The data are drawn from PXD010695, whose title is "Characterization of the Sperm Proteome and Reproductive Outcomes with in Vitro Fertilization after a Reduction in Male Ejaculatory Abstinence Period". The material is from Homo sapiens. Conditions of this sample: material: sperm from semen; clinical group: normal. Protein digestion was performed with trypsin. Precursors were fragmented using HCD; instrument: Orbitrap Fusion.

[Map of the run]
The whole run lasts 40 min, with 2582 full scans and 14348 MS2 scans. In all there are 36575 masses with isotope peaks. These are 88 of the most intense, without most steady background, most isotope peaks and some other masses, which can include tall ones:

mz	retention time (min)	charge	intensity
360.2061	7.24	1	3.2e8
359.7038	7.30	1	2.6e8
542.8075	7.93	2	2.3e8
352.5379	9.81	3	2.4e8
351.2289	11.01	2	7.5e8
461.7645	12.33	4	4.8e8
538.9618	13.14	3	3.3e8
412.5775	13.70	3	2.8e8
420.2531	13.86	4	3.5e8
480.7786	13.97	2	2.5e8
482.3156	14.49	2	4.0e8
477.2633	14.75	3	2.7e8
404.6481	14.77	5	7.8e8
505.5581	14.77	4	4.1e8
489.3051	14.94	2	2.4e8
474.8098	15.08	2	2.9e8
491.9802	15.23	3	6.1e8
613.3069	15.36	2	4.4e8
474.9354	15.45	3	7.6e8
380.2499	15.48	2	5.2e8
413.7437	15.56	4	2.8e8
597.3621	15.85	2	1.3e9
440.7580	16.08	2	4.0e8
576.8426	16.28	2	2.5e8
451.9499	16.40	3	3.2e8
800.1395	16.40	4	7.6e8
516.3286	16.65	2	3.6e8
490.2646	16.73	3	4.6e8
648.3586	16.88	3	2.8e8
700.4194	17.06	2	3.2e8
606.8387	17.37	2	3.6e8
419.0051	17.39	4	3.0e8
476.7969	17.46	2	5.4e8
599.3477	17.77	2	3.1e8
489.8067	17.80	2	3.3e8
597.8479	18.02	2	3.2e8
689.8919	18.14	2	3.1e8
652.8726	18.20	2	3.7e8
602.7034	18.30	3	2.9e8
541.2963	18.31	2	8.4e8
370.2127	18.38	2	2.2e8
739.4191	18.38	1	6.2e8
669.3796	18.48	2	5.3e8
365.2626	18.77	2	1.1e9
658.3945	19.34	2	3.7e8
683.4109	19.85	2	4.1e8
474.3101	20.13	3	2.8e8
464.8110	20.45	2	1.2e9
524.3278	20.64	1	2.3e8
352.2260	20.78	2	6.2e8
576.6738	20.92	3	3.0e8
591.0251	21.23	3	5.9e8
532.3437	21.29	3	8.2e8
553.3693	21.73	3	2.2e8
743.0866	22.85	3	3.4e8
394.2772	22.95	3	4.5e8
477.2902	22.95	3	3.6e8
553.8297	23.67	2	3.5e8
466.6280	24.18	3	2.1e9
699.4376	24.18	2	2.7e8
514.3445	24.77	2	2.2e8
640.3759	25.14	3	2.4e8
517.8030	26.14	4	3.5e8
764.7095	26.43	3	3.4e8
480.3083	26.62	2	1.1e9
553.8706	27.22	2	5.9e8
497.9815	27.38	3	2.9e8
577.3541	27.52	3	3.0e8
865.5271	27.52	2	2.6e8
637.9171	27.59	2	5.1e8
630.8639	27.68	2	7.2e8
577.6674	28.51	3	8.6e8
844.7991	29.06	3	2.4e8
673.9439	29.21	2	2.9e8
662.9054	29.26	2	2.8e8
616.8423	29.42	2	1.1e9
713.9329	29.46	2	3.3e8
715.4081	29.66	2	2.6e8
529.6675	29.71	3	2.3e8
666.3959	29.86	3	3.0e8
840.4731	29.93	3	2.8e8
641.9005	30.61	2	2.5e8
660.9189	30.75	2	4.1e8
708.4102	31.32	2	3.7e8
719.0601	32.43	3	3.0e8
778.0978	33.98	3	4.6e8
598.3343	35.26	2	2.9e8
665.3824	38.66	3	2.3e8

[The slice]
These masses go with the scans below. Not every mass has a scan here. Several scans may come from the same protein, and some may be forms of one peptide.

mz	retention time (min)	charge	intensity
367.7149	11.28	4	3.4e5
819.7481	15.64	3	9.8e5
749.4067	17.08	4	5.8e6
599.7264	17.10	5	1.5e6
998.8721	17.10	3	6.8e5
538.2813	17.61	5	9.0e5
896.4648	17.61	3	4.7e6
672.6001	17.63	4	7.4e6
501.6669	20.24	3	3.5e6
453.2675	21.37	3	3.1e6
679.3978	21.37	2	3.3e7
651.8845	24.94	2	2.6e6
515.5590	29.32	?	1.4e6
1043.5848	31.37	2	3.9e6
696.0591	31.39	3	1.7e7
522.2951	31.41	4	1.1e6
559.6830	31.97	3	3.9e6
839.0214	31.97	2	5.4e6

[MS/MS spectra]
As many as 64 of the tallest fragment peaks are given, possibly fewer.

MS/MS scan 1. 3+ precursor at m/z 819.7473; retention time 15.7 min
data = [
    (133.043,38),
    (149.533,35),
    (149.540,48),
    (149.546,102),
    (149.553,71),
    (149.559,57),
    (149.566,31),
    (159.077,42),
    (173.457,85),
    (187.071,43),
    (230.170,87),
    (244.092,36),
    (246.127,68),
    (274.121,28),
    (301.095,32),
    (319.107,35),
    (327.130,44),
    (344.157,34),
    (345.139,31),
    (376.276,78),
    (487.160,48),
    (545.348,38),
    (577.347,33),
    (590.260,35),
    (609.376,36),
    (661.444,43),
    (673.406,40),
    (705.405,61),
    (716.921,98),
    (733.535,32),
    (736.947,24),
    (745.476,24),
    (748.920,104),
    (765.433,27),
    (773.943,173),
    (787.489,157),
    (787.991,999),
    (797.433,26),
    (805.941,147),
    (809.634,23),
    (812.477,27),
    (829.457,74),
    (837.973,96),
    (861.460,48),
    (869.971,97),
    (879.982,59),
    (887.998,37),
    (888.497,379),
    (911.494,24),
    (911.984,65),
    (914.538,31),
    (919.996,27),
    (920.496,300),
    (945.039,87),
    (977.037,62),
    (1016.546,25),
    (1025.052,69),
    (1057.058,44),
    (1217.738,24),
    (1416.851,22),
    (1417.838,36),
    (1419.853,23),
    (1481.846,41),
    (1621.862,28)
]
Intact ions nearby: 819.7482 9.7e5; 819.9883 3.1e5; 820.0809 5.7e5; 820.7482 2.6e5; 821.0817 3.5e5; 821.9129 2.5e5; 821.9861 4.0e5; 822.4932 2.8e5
ID: GEGTC[Carbamidomethyl]ITQNSQQC[Carbamidomethyl]M[Oxidation]LK[TMT6plex]K[TMT6plex]
Probability correct: 0.99
Explained peaks: 133.043 (imm C(cam)), 159.077 (a2), 187.071 (b2), 230.170 (tag ion), 244.092 (b3), 301.095 (internal GTC[Carbamidomethyl]-H2O), 319.107 (internal GTC[Carbamidomethyl]), 327.130 (b4-H2O), 344.157 (internal TQN), 345.139 (b4), 376.276 (y1), 487.160 (b5-H2O), 545.348 (y5-CH4SO^2+), 577.347 (y5^2+), 673.406 (y7-CH4SO^2+), 705.405 (y7^2+), 716.921 (y8-CH4SO^2+), 733.535 (y2), 748.920 (y8^2+), 773.943 (y9-CH4SO^2+), 797.433 (y9-NH3^2+), 805.941 (y9^2+), 837.973 (y10-CH4SO^2+), 861.460 (y10-NH3^2+), 869.971 (y10^2+), 888.497 (y11-CH4SO^2+), 911.494 (y11-H2O^2+), 911.984 (y11-NH3^2+), 920.496 (y11^2+), 945.039 (y12-CH4SO^2+), 977.037 (y12^2+), 1025.052 (y13-CH4SO^2+), 1057.058 (y13^2+), 1217.738 (y6-CH4SO)

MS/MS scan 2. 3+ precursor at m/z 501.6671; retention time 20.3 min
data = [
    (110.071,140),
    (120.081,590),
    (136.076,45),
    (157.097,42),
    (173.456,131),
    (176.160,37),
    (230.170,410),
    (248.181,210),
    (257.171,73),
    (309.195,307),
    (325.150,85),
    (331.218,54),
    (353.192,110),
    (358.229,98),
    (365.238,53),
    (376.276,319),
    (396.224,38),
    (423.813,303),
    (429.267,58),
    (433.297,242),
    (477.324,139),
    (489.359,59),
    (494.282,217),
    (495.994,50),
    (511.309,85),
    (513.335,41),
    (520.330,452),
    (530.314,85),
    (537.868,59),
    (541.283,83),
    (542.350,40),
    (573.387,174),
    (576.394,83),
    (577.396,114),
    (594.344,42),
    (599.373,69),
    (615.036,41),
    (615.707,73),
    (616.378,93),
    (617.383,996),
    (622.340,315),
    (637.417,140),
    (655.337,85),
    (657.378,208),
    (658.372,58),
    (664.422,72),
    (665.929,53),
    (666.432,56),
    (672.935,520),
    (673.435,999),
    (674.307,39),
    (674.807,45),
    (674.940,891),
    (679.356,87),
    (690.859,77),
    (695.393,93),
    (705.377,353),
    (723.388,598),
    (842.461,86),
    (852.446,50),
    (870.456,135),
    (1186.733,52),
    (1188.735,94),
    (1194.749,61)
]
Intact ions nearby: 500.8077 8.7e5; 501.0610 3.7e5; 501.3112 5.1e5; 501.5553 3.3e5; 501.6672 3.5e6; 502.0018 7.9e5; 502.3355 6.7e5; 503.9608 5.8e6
ID: [TMT6plex]-QALDK[TMT6plex]LK[TMT6plex]
Probability correct: 0.90
Explained peaks: 230.170 (tag ion), 358.229 (b1), 376.276 (y1), 423.813 (y3^2+), 429.267 (b2), 489.359 (y2), 495.994 (precursor-NH3^3+), 537.868 (y5^2+), 542.350 (b3), 573.387 (y6^2+), 657.378 (b4)

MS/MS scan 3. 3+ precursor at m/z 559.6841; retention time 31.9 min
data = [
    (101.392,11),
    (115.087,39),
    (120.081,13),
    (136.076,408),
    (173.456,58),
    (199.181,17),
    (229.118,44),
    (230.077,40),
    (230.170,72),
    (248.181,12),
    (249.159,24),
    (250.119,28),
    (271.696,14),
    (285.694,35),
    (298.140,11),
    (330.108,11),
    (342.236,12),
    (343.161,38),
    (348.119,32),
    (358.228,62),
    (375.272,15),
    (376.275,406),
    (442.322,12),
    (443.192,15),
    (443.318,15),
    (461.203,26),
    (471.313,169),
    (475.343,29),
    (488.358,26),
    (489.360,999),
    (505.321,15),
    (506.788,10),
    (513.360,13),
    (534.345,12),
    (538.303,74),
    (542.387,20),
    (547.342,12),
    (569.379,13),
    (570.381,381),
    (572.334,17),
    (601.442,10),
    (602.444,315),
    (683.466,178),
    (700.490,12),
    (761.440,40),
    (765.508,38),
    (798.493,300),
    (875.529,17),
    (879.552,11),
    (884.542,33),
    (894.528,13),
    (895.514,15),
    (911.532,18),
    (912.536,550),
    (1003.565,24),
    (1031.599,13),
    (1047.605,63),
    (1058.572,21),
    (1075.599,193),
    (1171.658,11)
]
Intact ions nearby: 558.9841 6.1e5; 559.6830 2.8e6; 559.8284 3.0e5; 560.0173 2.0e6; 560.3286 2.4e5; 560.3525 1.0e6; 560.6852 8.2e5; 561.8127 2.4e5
ID: [TMT6plex]-QLVLDNYILK[TMT6plex]
Probability correct: 0.99
Explained peaks: 136.076 (imm Y), 229.118 (internal LD), 230.077 (internal DN), 230.170 (tag ion), 343.161 (internal LDN), 358.228 (b1), 376.275 (y1), 443.318 (a2), 471.313 (b2), 489.360 (y2), 542.387 (a3), 570.381 (b3), 602.444 (y3), 683.466 (b4), 765.508 (y4), 798.493 (b5), 879.552 (y5), 884.542 (a6), 894.528 (b6-H2O), 895.514 (b6-NH3), 912.536 (b6), 1047.605 (a7), 1058.572 (b7-NH3), 1075.599 (b7), 1171.658 (b8-NH3)

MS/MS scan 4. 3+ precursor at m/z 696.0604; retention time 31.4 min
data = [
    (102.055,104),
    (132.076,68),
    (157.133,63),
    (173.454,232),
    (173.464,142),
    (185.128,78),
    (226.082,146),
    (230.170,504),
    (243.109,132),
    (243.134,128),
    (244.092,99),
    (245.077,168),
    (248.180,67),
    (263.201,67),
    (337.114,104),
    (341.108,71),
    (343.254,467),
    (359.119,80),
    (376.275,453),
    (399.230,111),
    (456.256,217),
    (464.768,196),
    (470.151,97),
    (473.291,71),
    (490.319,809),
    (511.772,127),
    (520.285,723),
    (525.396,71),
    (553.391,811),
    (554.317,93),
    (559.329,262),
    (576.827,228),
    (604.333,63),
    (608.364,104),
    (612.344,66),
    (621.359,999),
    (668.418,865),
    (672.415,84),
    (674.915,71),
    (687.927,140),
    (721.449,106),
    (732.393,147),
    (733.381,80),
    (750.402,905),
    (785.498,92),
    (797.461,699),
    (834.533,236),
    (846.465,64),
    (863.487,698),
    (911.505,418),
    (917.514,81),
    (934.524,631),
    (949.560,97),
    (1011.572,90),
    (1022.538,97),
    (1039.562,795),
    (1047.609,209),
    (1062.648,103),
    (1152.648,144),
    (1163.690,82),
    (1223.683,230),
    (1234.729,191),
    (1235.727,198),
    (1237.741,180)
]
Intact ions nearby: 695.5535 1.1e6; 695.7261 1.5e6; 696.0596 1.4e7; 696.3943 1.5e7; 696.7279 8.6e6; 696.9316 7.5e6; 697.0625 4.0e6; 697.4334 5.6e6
ID: [TMT6plex]-LPIDENQLALEMNK[TMT6plex]
Probability correct: 0.99
Explained peaks: 102.055 (imm E), 157.133 (internal LA-CO), 185.128 (internal LA), 226.082 (internal EN-H2O), 230.170 (tag ion), 243.109 (internal NQ), 243.134 (internal LE), 244.092 (internal EN), 245.077 (internal DE), 341.108 (internal DEN-H2O), 343.254 (b1), 359.119 (internal DEN), 376.275 (y1), 473.291 (y2-NH3), 490.319 (y2), 525.396 (a3), 553.391 (b3), 604.333 (y3-NH3), 621.359 (y3), 668.418 (b4), 732.393 (y4-H2O), 733.381 (y4-NH3), 750.402 (y4), 797.461 (b5), 846.465 (y5-NH3), 863.487 (y5), 911.505 (b6), 934.524 (y6), 1011.572 (a7), 1022.538 (b7-NH3), 1039.562 (b7), 1047.609 (y7), 1152.648 (b8), 1223.683 (b9)

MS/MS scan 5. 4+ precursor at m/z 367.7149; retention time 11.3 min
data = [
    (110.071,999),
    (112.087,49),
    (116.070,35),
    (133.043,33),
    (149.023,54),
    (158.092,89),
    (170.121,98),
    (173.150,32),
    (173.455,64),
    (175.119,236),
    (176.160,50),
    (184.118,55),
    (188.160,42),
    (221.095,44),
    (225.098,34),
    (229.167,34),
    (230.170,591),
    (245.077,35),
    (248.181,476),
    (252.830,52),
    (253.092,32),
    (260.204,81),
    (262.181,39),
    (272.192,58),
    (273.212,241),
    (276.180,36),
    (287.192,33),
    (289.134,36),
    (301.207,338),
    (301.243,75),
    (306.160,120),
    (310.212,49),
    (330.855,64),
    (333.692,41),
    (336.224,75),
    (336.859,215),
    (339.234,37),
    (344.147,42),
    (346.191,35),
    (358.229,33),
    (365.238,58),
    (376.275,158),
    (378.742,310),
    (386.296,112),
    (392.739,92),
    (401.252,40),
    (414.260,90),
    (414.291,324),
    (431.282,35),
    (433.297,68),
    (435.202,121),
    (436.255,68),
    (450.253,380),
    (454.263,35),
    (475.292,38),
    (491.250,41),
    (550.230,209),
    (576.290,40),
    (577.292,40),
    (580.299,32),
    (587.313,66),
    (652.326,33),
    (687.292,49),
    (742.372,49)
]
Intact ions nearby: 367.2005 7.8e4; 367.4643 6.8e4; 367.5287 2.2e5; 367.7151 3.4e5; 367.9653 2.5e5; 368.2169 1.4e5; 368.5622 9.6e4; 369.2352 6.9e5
ID: none found

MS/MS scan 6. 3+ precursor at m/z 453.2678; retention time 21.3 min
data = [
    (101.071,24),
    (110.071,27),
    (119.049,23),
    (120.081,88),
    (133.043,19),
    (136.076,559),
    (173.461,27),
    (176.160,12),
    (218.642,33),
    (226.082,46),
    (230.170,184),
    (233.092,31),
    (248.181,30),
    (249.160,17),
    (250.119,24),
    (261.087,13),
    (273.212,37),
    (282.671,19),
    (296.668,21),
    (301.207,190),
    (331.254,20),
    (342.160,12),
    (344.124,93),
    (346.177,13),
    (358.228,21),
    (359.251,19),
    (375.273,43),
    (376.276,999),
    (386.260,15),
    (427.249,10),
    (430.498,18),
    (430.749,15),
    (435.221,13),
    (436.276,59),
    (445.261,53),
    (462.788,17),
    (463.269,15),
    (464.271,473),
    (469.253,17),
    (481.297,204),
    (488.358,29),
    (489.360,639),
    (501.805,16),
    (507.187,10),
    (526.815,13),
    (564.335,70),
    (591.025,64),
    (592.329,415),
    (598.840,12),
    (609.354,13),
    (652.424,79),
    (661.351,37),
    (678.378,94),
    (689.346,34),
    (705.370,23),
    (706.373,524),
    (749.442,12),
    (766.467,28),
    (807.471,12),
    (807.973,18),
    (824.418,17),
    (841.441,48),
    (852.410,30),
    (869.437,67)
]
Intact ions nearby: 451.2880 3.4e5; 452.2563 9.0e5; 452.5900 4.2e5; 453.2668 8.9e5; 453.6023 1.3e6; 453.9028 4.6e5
ID: [TMT6plex]-AYQNYIK[TMT6plex]
Probability correct: 0.99
Explained peaks: 101.071 (imm Q), 136.076 (imm Y), 230.170 (tag ion), 273.212 (a1), 301.207 (b1), 359.251 (y1-NH3), 376.276 (y1), 436.276 (a2), 464.271 (b2), 489.360 (y2), 564.335 (a3), 592.329 (b3), 652.424 (y3), 678.378 (a4), 689.346 (b4-NH3), 706.373 (b4), 749.442 (y4-NH3), 766.467 (y4), 841.441 (a5), 852.410 (b5-NH3), 869.437 (b5)

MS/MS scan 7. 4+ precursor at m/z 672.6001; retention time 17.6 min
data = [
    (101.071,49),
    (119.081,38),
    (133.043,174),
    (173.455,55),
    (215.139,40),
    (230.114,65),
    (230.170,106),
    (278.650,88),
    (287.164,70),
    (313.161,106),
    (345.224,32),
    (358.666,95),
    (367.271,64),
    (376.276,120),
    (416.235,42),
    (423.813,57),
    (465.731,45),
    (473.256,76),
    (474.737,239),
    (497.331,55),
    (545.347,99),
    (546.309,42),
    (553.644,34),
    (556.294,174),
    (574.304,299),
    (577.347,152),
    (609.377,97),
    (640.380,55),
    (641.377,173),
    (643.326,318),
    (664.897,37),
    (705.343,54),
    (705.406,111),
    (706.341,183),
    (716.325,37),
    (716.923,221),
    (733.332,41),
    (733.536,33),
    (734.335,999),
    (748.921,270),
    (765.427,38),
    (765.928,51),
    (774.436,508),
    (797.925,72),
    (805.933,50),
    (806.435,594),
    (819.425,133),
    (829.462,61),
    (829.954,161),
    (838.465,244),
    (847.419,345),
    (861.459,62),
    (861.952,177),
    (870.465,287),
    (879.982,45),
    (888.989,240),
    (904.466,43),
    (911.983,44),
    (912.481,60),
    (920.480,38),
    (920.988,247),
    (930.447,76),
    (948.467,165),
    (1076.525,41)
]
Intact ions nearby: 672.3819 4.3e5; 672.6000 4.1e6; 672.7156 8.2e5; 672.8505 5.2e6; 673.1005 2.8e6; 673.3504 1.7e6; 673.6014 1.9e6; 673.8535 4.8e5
Against scan 1, the neutral mass is about 230.15 Da heavier. Shared peaks include scan 1's y1, y2, y5^2+, y7^2+ and y8^2+.
ID: [TMT6plex]-GEGTC[Carbamidomethyl]ITQN[Deamidated]SQQC[Carbamidomethyl]M[Oxidation]LK[TMT6plex]K[TMT6plex]
Probability correct: 0.98
Explained peaks: 101.071 (imm Q), 133.043 (imm C(cam)), 215.139 (internal IT), 230.114 (internal TQ), 230.170 (tag ion), 367.271 (y2^2+), 376.276 (y1), 416.235 (b2), 423.813 (y3^2+), 473.256 (b3), 497.331 (y4^2+), 545.347 (y5-CH4SO^2+), 546.309 (a4), 556.294 (b4-H2O), 574.304 (b4), 577.347 (y5^2+), 609.377 (y6-CH4SO^2+), 641.377 (y6^2+), 705.406 (y7^2+), 706.341 (a5), 716.325 (b5-H2O), 716.923 (y8-CH4SO^2+), 733.536 (y2), 734.335 (b5), 748.921 (y8^2+), 774.436 (y9-CH4SO^2+), 797.925 (y9-NH3^2+), 806.435 (y9^2+), 819.425 (a6), 838.465 (y10-CH4SO^2+), 847.419 (b6), 861.459 (y10-H2O^2+), 861.952 (y10-NH3^2+), 870.465 (y10^2+), 888.989 (y11-CH4SO^2+), 911.983 (y11-H2O^2+), 912.481 (y11-NH3^2+), 920.988 (y11^2+), 948.467 (b7), 1076.525 (b8)

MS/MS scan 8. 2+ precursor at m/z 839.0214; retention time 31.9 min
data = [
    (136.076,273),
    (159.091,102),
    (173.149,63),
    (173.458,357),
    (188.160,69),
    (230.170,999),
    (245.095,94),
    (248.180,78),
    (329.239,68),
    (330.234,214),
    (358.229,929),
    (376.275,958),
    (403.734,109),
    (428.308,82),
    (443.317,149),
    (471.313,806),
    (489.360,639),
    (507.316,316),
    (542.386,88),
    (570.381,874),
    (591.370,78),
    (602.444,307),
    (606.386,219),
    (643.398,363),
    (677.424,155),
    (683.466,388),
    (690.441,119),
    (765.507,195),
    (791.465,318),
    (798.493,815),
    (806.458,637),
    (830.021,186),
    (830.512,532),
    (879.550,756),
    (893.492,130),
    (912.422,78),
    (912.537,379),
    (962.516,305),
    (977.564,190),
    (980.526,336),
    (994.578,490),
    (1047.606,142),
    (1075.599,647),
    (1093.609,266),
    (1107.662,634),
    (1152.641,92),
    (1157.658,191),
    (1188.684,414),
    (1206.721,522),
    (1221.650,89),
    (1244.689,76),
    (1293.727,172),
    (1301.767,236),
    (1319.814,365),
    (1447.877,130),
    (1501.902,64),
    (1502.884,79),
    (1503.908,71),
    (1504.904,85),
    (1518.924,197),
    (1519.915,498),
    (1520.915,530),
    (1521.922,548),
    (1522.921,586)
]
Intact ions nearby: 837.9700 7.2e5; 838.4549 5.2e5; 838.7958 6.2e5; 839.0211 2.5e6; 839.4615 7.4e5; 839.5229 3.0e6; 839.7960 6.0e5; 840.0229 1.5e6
The same neutral mass as scan 3, in a different charge state and at about the same time. Shared peaks include scan 3's b5, b6, b7, y1, y2, y3, y4 and y5.
ID: [TMT6plex]-QLVLDNYILK[TMT6plex]
Probability correct: 0.99
Explained peaks: 136.076 (imm Y), 230.170 (tag ion), 330.234 (a1), 358.229 (b1), 376.275 (y1), 443.317 (a2), 471.313 (b2), 489.360 (y2), 542.386 (a3), 570.381 (b3), 602.444 (y3), 683.466 (b4), 765.507 (y4), 798.493 (b5), 830.021 (precursor-H2O^2+), 830.512 (precursor-NH3^2+), 879.550 (y5), 912.537 (b6), 994.578 (y6), 1047.606 (a7), 1075.599 (b7), 1107.662 (y7), 1188.684 (b8), 1206.721 (y8), 1301.767 (b9), 1319.814 (y9)
Probably co-isolated: [TMT6plex]-VVSQYSSLLSPMSVNAVM[Oxidation]K[TMT6plex] (3+), giving 428.308 (b2), 643.398 (b4), 806.458 (b5), 893.492 (b6), 980.526 (b7), 1093.609 (b8), 1221.650 (y9), 1293.727 (b10)

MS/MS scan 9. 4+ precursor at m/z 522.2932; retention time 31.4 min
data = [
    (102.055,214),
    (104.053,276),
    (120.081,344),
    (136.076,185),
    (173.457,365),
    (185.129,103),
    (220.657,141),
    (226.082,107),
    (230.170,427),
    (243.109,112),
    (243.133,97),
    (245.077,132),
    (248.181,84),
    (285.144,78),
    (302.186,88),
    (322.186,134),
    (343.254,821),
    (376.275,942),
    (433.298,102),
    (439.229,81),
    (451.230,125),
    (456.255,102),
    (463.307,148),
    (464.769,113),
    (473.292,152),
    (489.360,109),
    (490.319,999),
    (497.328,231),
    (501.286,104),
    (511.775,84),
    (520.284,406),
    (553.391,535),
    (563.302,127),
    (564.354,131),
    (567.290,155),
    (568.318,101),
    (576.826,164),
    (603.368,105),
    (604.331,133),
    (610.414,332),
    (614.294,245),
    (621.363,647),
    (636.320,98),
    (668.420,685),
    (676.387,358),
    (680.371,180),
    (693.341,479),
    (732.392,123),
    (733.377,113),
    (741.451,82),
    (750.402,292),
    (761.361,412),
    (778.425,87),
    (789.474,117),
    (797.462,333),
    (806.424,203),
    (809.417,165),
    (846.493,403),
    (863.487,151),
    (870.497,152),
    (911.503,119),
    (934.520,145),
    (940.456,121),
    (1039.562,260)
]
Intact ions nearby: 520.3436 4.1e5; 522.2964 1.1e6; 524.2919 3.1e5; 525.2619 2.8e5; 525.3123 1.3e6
Same neutral mass as scan 4, in a different charge state and at about the same time. Recurring here: scan 4's b6, b7, y1, y2, y3, y4, y5 and y6.
ID: [TMT6plex]-LPIDENQLALEMNK[TMT6plex]
Probability correct: 0.90
Explained peaks: 102.055 (imm E), 104.053 (imm M), 185.129 (internal LA), 230.170 (tag ion), 243.109 (internal NQ), 243.133 (internal LE), 245.077 (internal DE), 343.254 (b1), 376.275 (y1), 473.292 (y2-NH3), 490.319 (y2), 553.391 (b3), 604.331 (y3-NH3), 621.363 (y3), 668.420 (b4), 732.392 (y4-H2O), 733.377 (y4-NH3), 750.402 (y4), 797.462 (b5), 863.487 (y5), 911.503 (b6), 934.520 (y6), 1039.562 (b7)
Probably co-isolated: [TMT6plex]-QYDGIFYEFR (3+), giving 322.186 (y2), 451.230 (y3), 614.294 (y4), 636.320 (b3), 693.341 (b4), 761.361 (y5), 806.424 (b5)

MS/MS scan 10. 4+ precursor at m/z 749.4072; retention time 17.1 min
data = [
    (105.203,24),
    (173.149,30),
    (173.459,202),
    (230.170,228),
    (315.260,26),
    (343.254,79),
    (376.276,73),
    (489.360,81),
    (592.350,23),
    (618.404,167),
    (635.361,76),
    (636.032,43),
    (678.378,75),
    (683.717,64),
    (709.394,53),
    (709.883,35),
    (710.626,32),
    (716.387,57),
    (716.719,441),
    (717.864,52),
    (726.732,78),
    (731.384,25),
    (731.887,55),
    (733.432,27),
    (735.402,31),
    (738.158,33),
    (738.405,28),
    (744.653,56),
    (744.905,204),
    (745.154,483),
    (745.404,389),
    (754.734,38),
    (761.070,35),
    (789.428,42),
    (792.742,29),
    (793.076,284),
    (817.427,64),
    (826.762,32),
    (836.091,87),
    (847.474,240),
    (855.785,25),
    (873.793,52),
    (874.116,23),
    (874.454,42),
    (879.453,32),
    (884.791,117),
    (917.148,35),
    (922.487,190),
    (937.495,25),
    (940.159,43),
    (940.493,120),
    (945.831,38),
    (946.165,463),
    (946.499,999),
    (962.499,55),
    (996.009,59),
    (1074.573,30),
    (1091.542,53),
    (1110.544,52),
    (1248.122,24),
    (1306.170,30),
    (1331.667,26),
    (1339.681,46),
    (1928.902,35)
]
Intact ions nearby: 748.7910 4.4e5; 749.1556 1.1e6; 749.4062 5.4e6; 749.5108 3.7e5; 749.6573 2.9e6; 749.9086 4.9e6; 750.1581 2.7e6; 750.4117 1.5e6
ID: [TMT6plex]-LSSGNEENK[TMT6plex]K[TMT6plex]EEDNDEIK[TMT6plex]
Probability correct: 0.99
Explained peaks: 230.170 (tag ion), 315.260 (a1), 343.254 (b1), 376.276 (y1), 489.360 (y2), 592.350 (b10^3+), 618.404 (y3), 635.361 (b11^3+), 678.378 (b12^3+), 683.717 (y11^3+), 709.394 (b9^2+), 716.719 (b13^3+), 726.732 (y12^3+), 731.384 (internal K[TMT6plex]EED), 733.432 (y4), 744.905 (precursor-H2O^4+), 745.154 (precursor-NH3^4+), 745.404 (precursor-NH3^4+ iso1), 754.734 (b14^3+), 789.428 (y9^2+), 793.076 (b15^3+), 817.427 (b6), 826.762 (y15^3+), 836.091 (b16^3+), 847.474 (y5), 855.785 (y16^3+), 873.793 (b17^3+), 884.791 (y17^3+), 962.499 (y6), 1074.573 (b13^2+), 1091.542 (y7)

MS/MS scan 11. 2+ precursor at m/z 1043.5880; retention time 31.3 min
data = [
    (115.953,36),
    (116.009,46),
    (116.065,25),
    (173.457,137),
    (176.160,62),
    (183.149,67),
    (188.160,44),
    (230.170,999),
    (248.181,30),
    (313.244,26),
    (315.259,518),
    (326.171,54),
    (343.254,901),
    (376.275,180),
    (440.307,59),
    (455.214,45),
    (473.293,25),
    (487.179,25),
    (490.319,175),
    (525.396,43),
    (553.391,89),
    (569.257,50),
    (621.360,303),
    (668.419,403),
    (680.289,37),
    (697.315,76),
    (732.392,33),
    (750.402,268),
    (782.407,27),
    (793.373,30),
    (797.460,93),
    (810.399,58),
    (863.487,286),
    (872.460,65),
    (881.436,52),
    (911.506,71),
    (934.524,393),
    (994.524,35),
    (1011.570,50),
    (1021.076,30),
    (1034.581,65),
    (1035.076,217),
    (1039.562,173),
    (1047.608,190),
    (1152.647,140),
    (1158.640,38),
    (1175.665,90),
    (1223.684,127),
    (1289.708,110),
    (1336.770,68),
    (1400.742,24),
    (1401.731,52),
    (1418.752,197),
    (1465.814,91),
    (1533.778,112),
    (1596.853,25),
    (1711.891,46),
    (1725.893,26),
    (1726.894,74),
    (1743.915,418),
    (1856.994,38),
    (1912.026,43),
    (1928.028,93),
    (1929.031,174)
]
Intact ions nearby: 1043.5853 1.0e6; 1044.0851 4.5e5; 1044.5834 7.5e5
The same neutral mass as scan 4, at another charge and at about the same time. Recurring here: scan 4's b9, y1, y2, y3, y4, y5, y6 and y7.
ID: [TMT6plex]-LPIDENQLALEMNK[TMT6plex]
Probability correct: 0.99
Explained peaks: 230.170 (tag ion), 315.259 (a1), 326.171 (internal PID), 343.254 (b1), 376.275 (y1), 440.307 (b2), 455.214 (internal PIDE), 473.293 (y2-NH3), 487.179 (internal DENQ), 490.319 (y2), 525.396 (a3), 553.391 (b3), 569.257 (internal PIDEN), 621.360 (y3), 668.419 (b4), 697.315 (internal PIDENQ), 732.392 (y4-H2O), 750.402 (y4), 797.460 (b5), 863.487 (y5), 872.460 (y13^2+), 911.506 (b6), 934.524 (y6), 1011.570 (a7), 1034.581 (precursor-H2O^2+), 1035.076 (precursor-NH3^2+), 1039.562 (b7), 1047.608 (y7), 1152.647 (b8), 1158.640 (y8-NH3), 1175.665 (y8), 1223.684 (b9), 1289.708 (y9), 1336.770 (b10), 1400.742 (y10-H2O), 1401.731 (y10-NH3), 1418.752 (y10), 1465.814 (b11), 1533.778 (y11), 1596.853 (b12), 1725.893 (y13-H2O), 1726.894 (y13-NH3), 1743.915 (y13)

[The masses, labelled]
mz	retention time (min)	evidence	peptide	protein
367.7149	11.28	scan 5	unknown	-
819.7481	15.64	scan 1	GEGTC[Carbamidomethyl]ITQNSQQC[Carbamidomethyl]M[Oxidation]LK[TMT6plex]K[TMT6plex]	ACRV1
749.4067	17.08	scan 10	[TMT6plex]-LSSGNEENK[TMT6plex]K[TMT6plex]EEDNDEIK[TMT6plex]	CHORDC1
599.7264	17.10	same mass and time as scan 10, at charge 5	[TMT6plex]-LSSGNEENK[TMT6plex]K[TMT6plex]EEDNDEIK[TMT6plex]	CHORDC1
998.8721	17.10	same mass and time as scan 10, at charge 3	[TMT6plex]-LSSGNEENK[TMT6plex]K[TMT6plex]EEDNDEIK[TMT6plex]	CHORDC1
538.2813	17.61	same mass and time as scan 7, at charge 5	[TMT6plex]-GEGTC[Carbamidomethyl]ITQN[Deamidated]SQQC[Carbamidomethyl]M[Oxidation]LK[TMT6plex]K[TMT6plex]	ACRV1
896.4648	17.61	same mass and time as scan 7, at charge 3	[TMT6plex]-GEGTC[Carbamidomethyl]ITQN[Deamidated]SQQC[Carbamidomethyl]M[Oxidation]LK[TMT6plex]K[TMT6plex]	ACRV1
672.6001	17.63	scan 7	[TMT6plex]-GEGTC[Carbamidomethyl]ITQN[Deamidated]SQQC[Carbamidomethyl]M[Oxidation]LK[TMT6plex]K[TMT6plex]	ACRV1
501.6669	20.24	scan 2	[TMT6plex]-QALDK[TMT6plex]LK[TMT6plex]	CHORDC1
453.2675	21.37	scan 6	[TMT6plex]-AYQNYIK[TMT6plex]	MME
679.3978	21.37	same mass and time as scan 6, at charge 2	[TMT6plex]-AYQNYIK[TMT6plex]	MME
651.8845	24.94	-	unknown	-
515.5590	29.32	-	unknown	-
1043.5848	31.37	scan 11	[TMT6plex]-LPIDENQLALEMNK[TMT6plex]	MME
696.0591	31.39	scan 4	[TMT6plex]-LPIDENQLALEMNK[TMT6plex]	MME
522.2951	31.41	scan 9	[TMT6plex]-LPIDENQLALEMNK[TMT6plex]	MME
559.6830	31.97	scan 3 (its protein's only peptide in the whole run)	[TMT6plex]-QLVLDNYILK[TMT6plex]	CCDC63 (rests on one peptide)
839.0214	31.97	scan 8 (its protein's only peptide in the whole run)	[TMT6plex]-QLVLDNYILK[TMT6plex]	CCDC63 (rests on one peptide)

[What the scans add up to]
- Scans 2 and 10: 2 peptides of Cysteine and histidine-rich domain-containing protein 1 (CHORDC1, Q9UHD1). These scans cover residues 128-152 of its 332 residues.
- Scans 4, 6, 9 and 11: 2 peptides of Neprilysin (MME, P08473). These scans cover residues 262-275 and 661-667 of its 750 residues.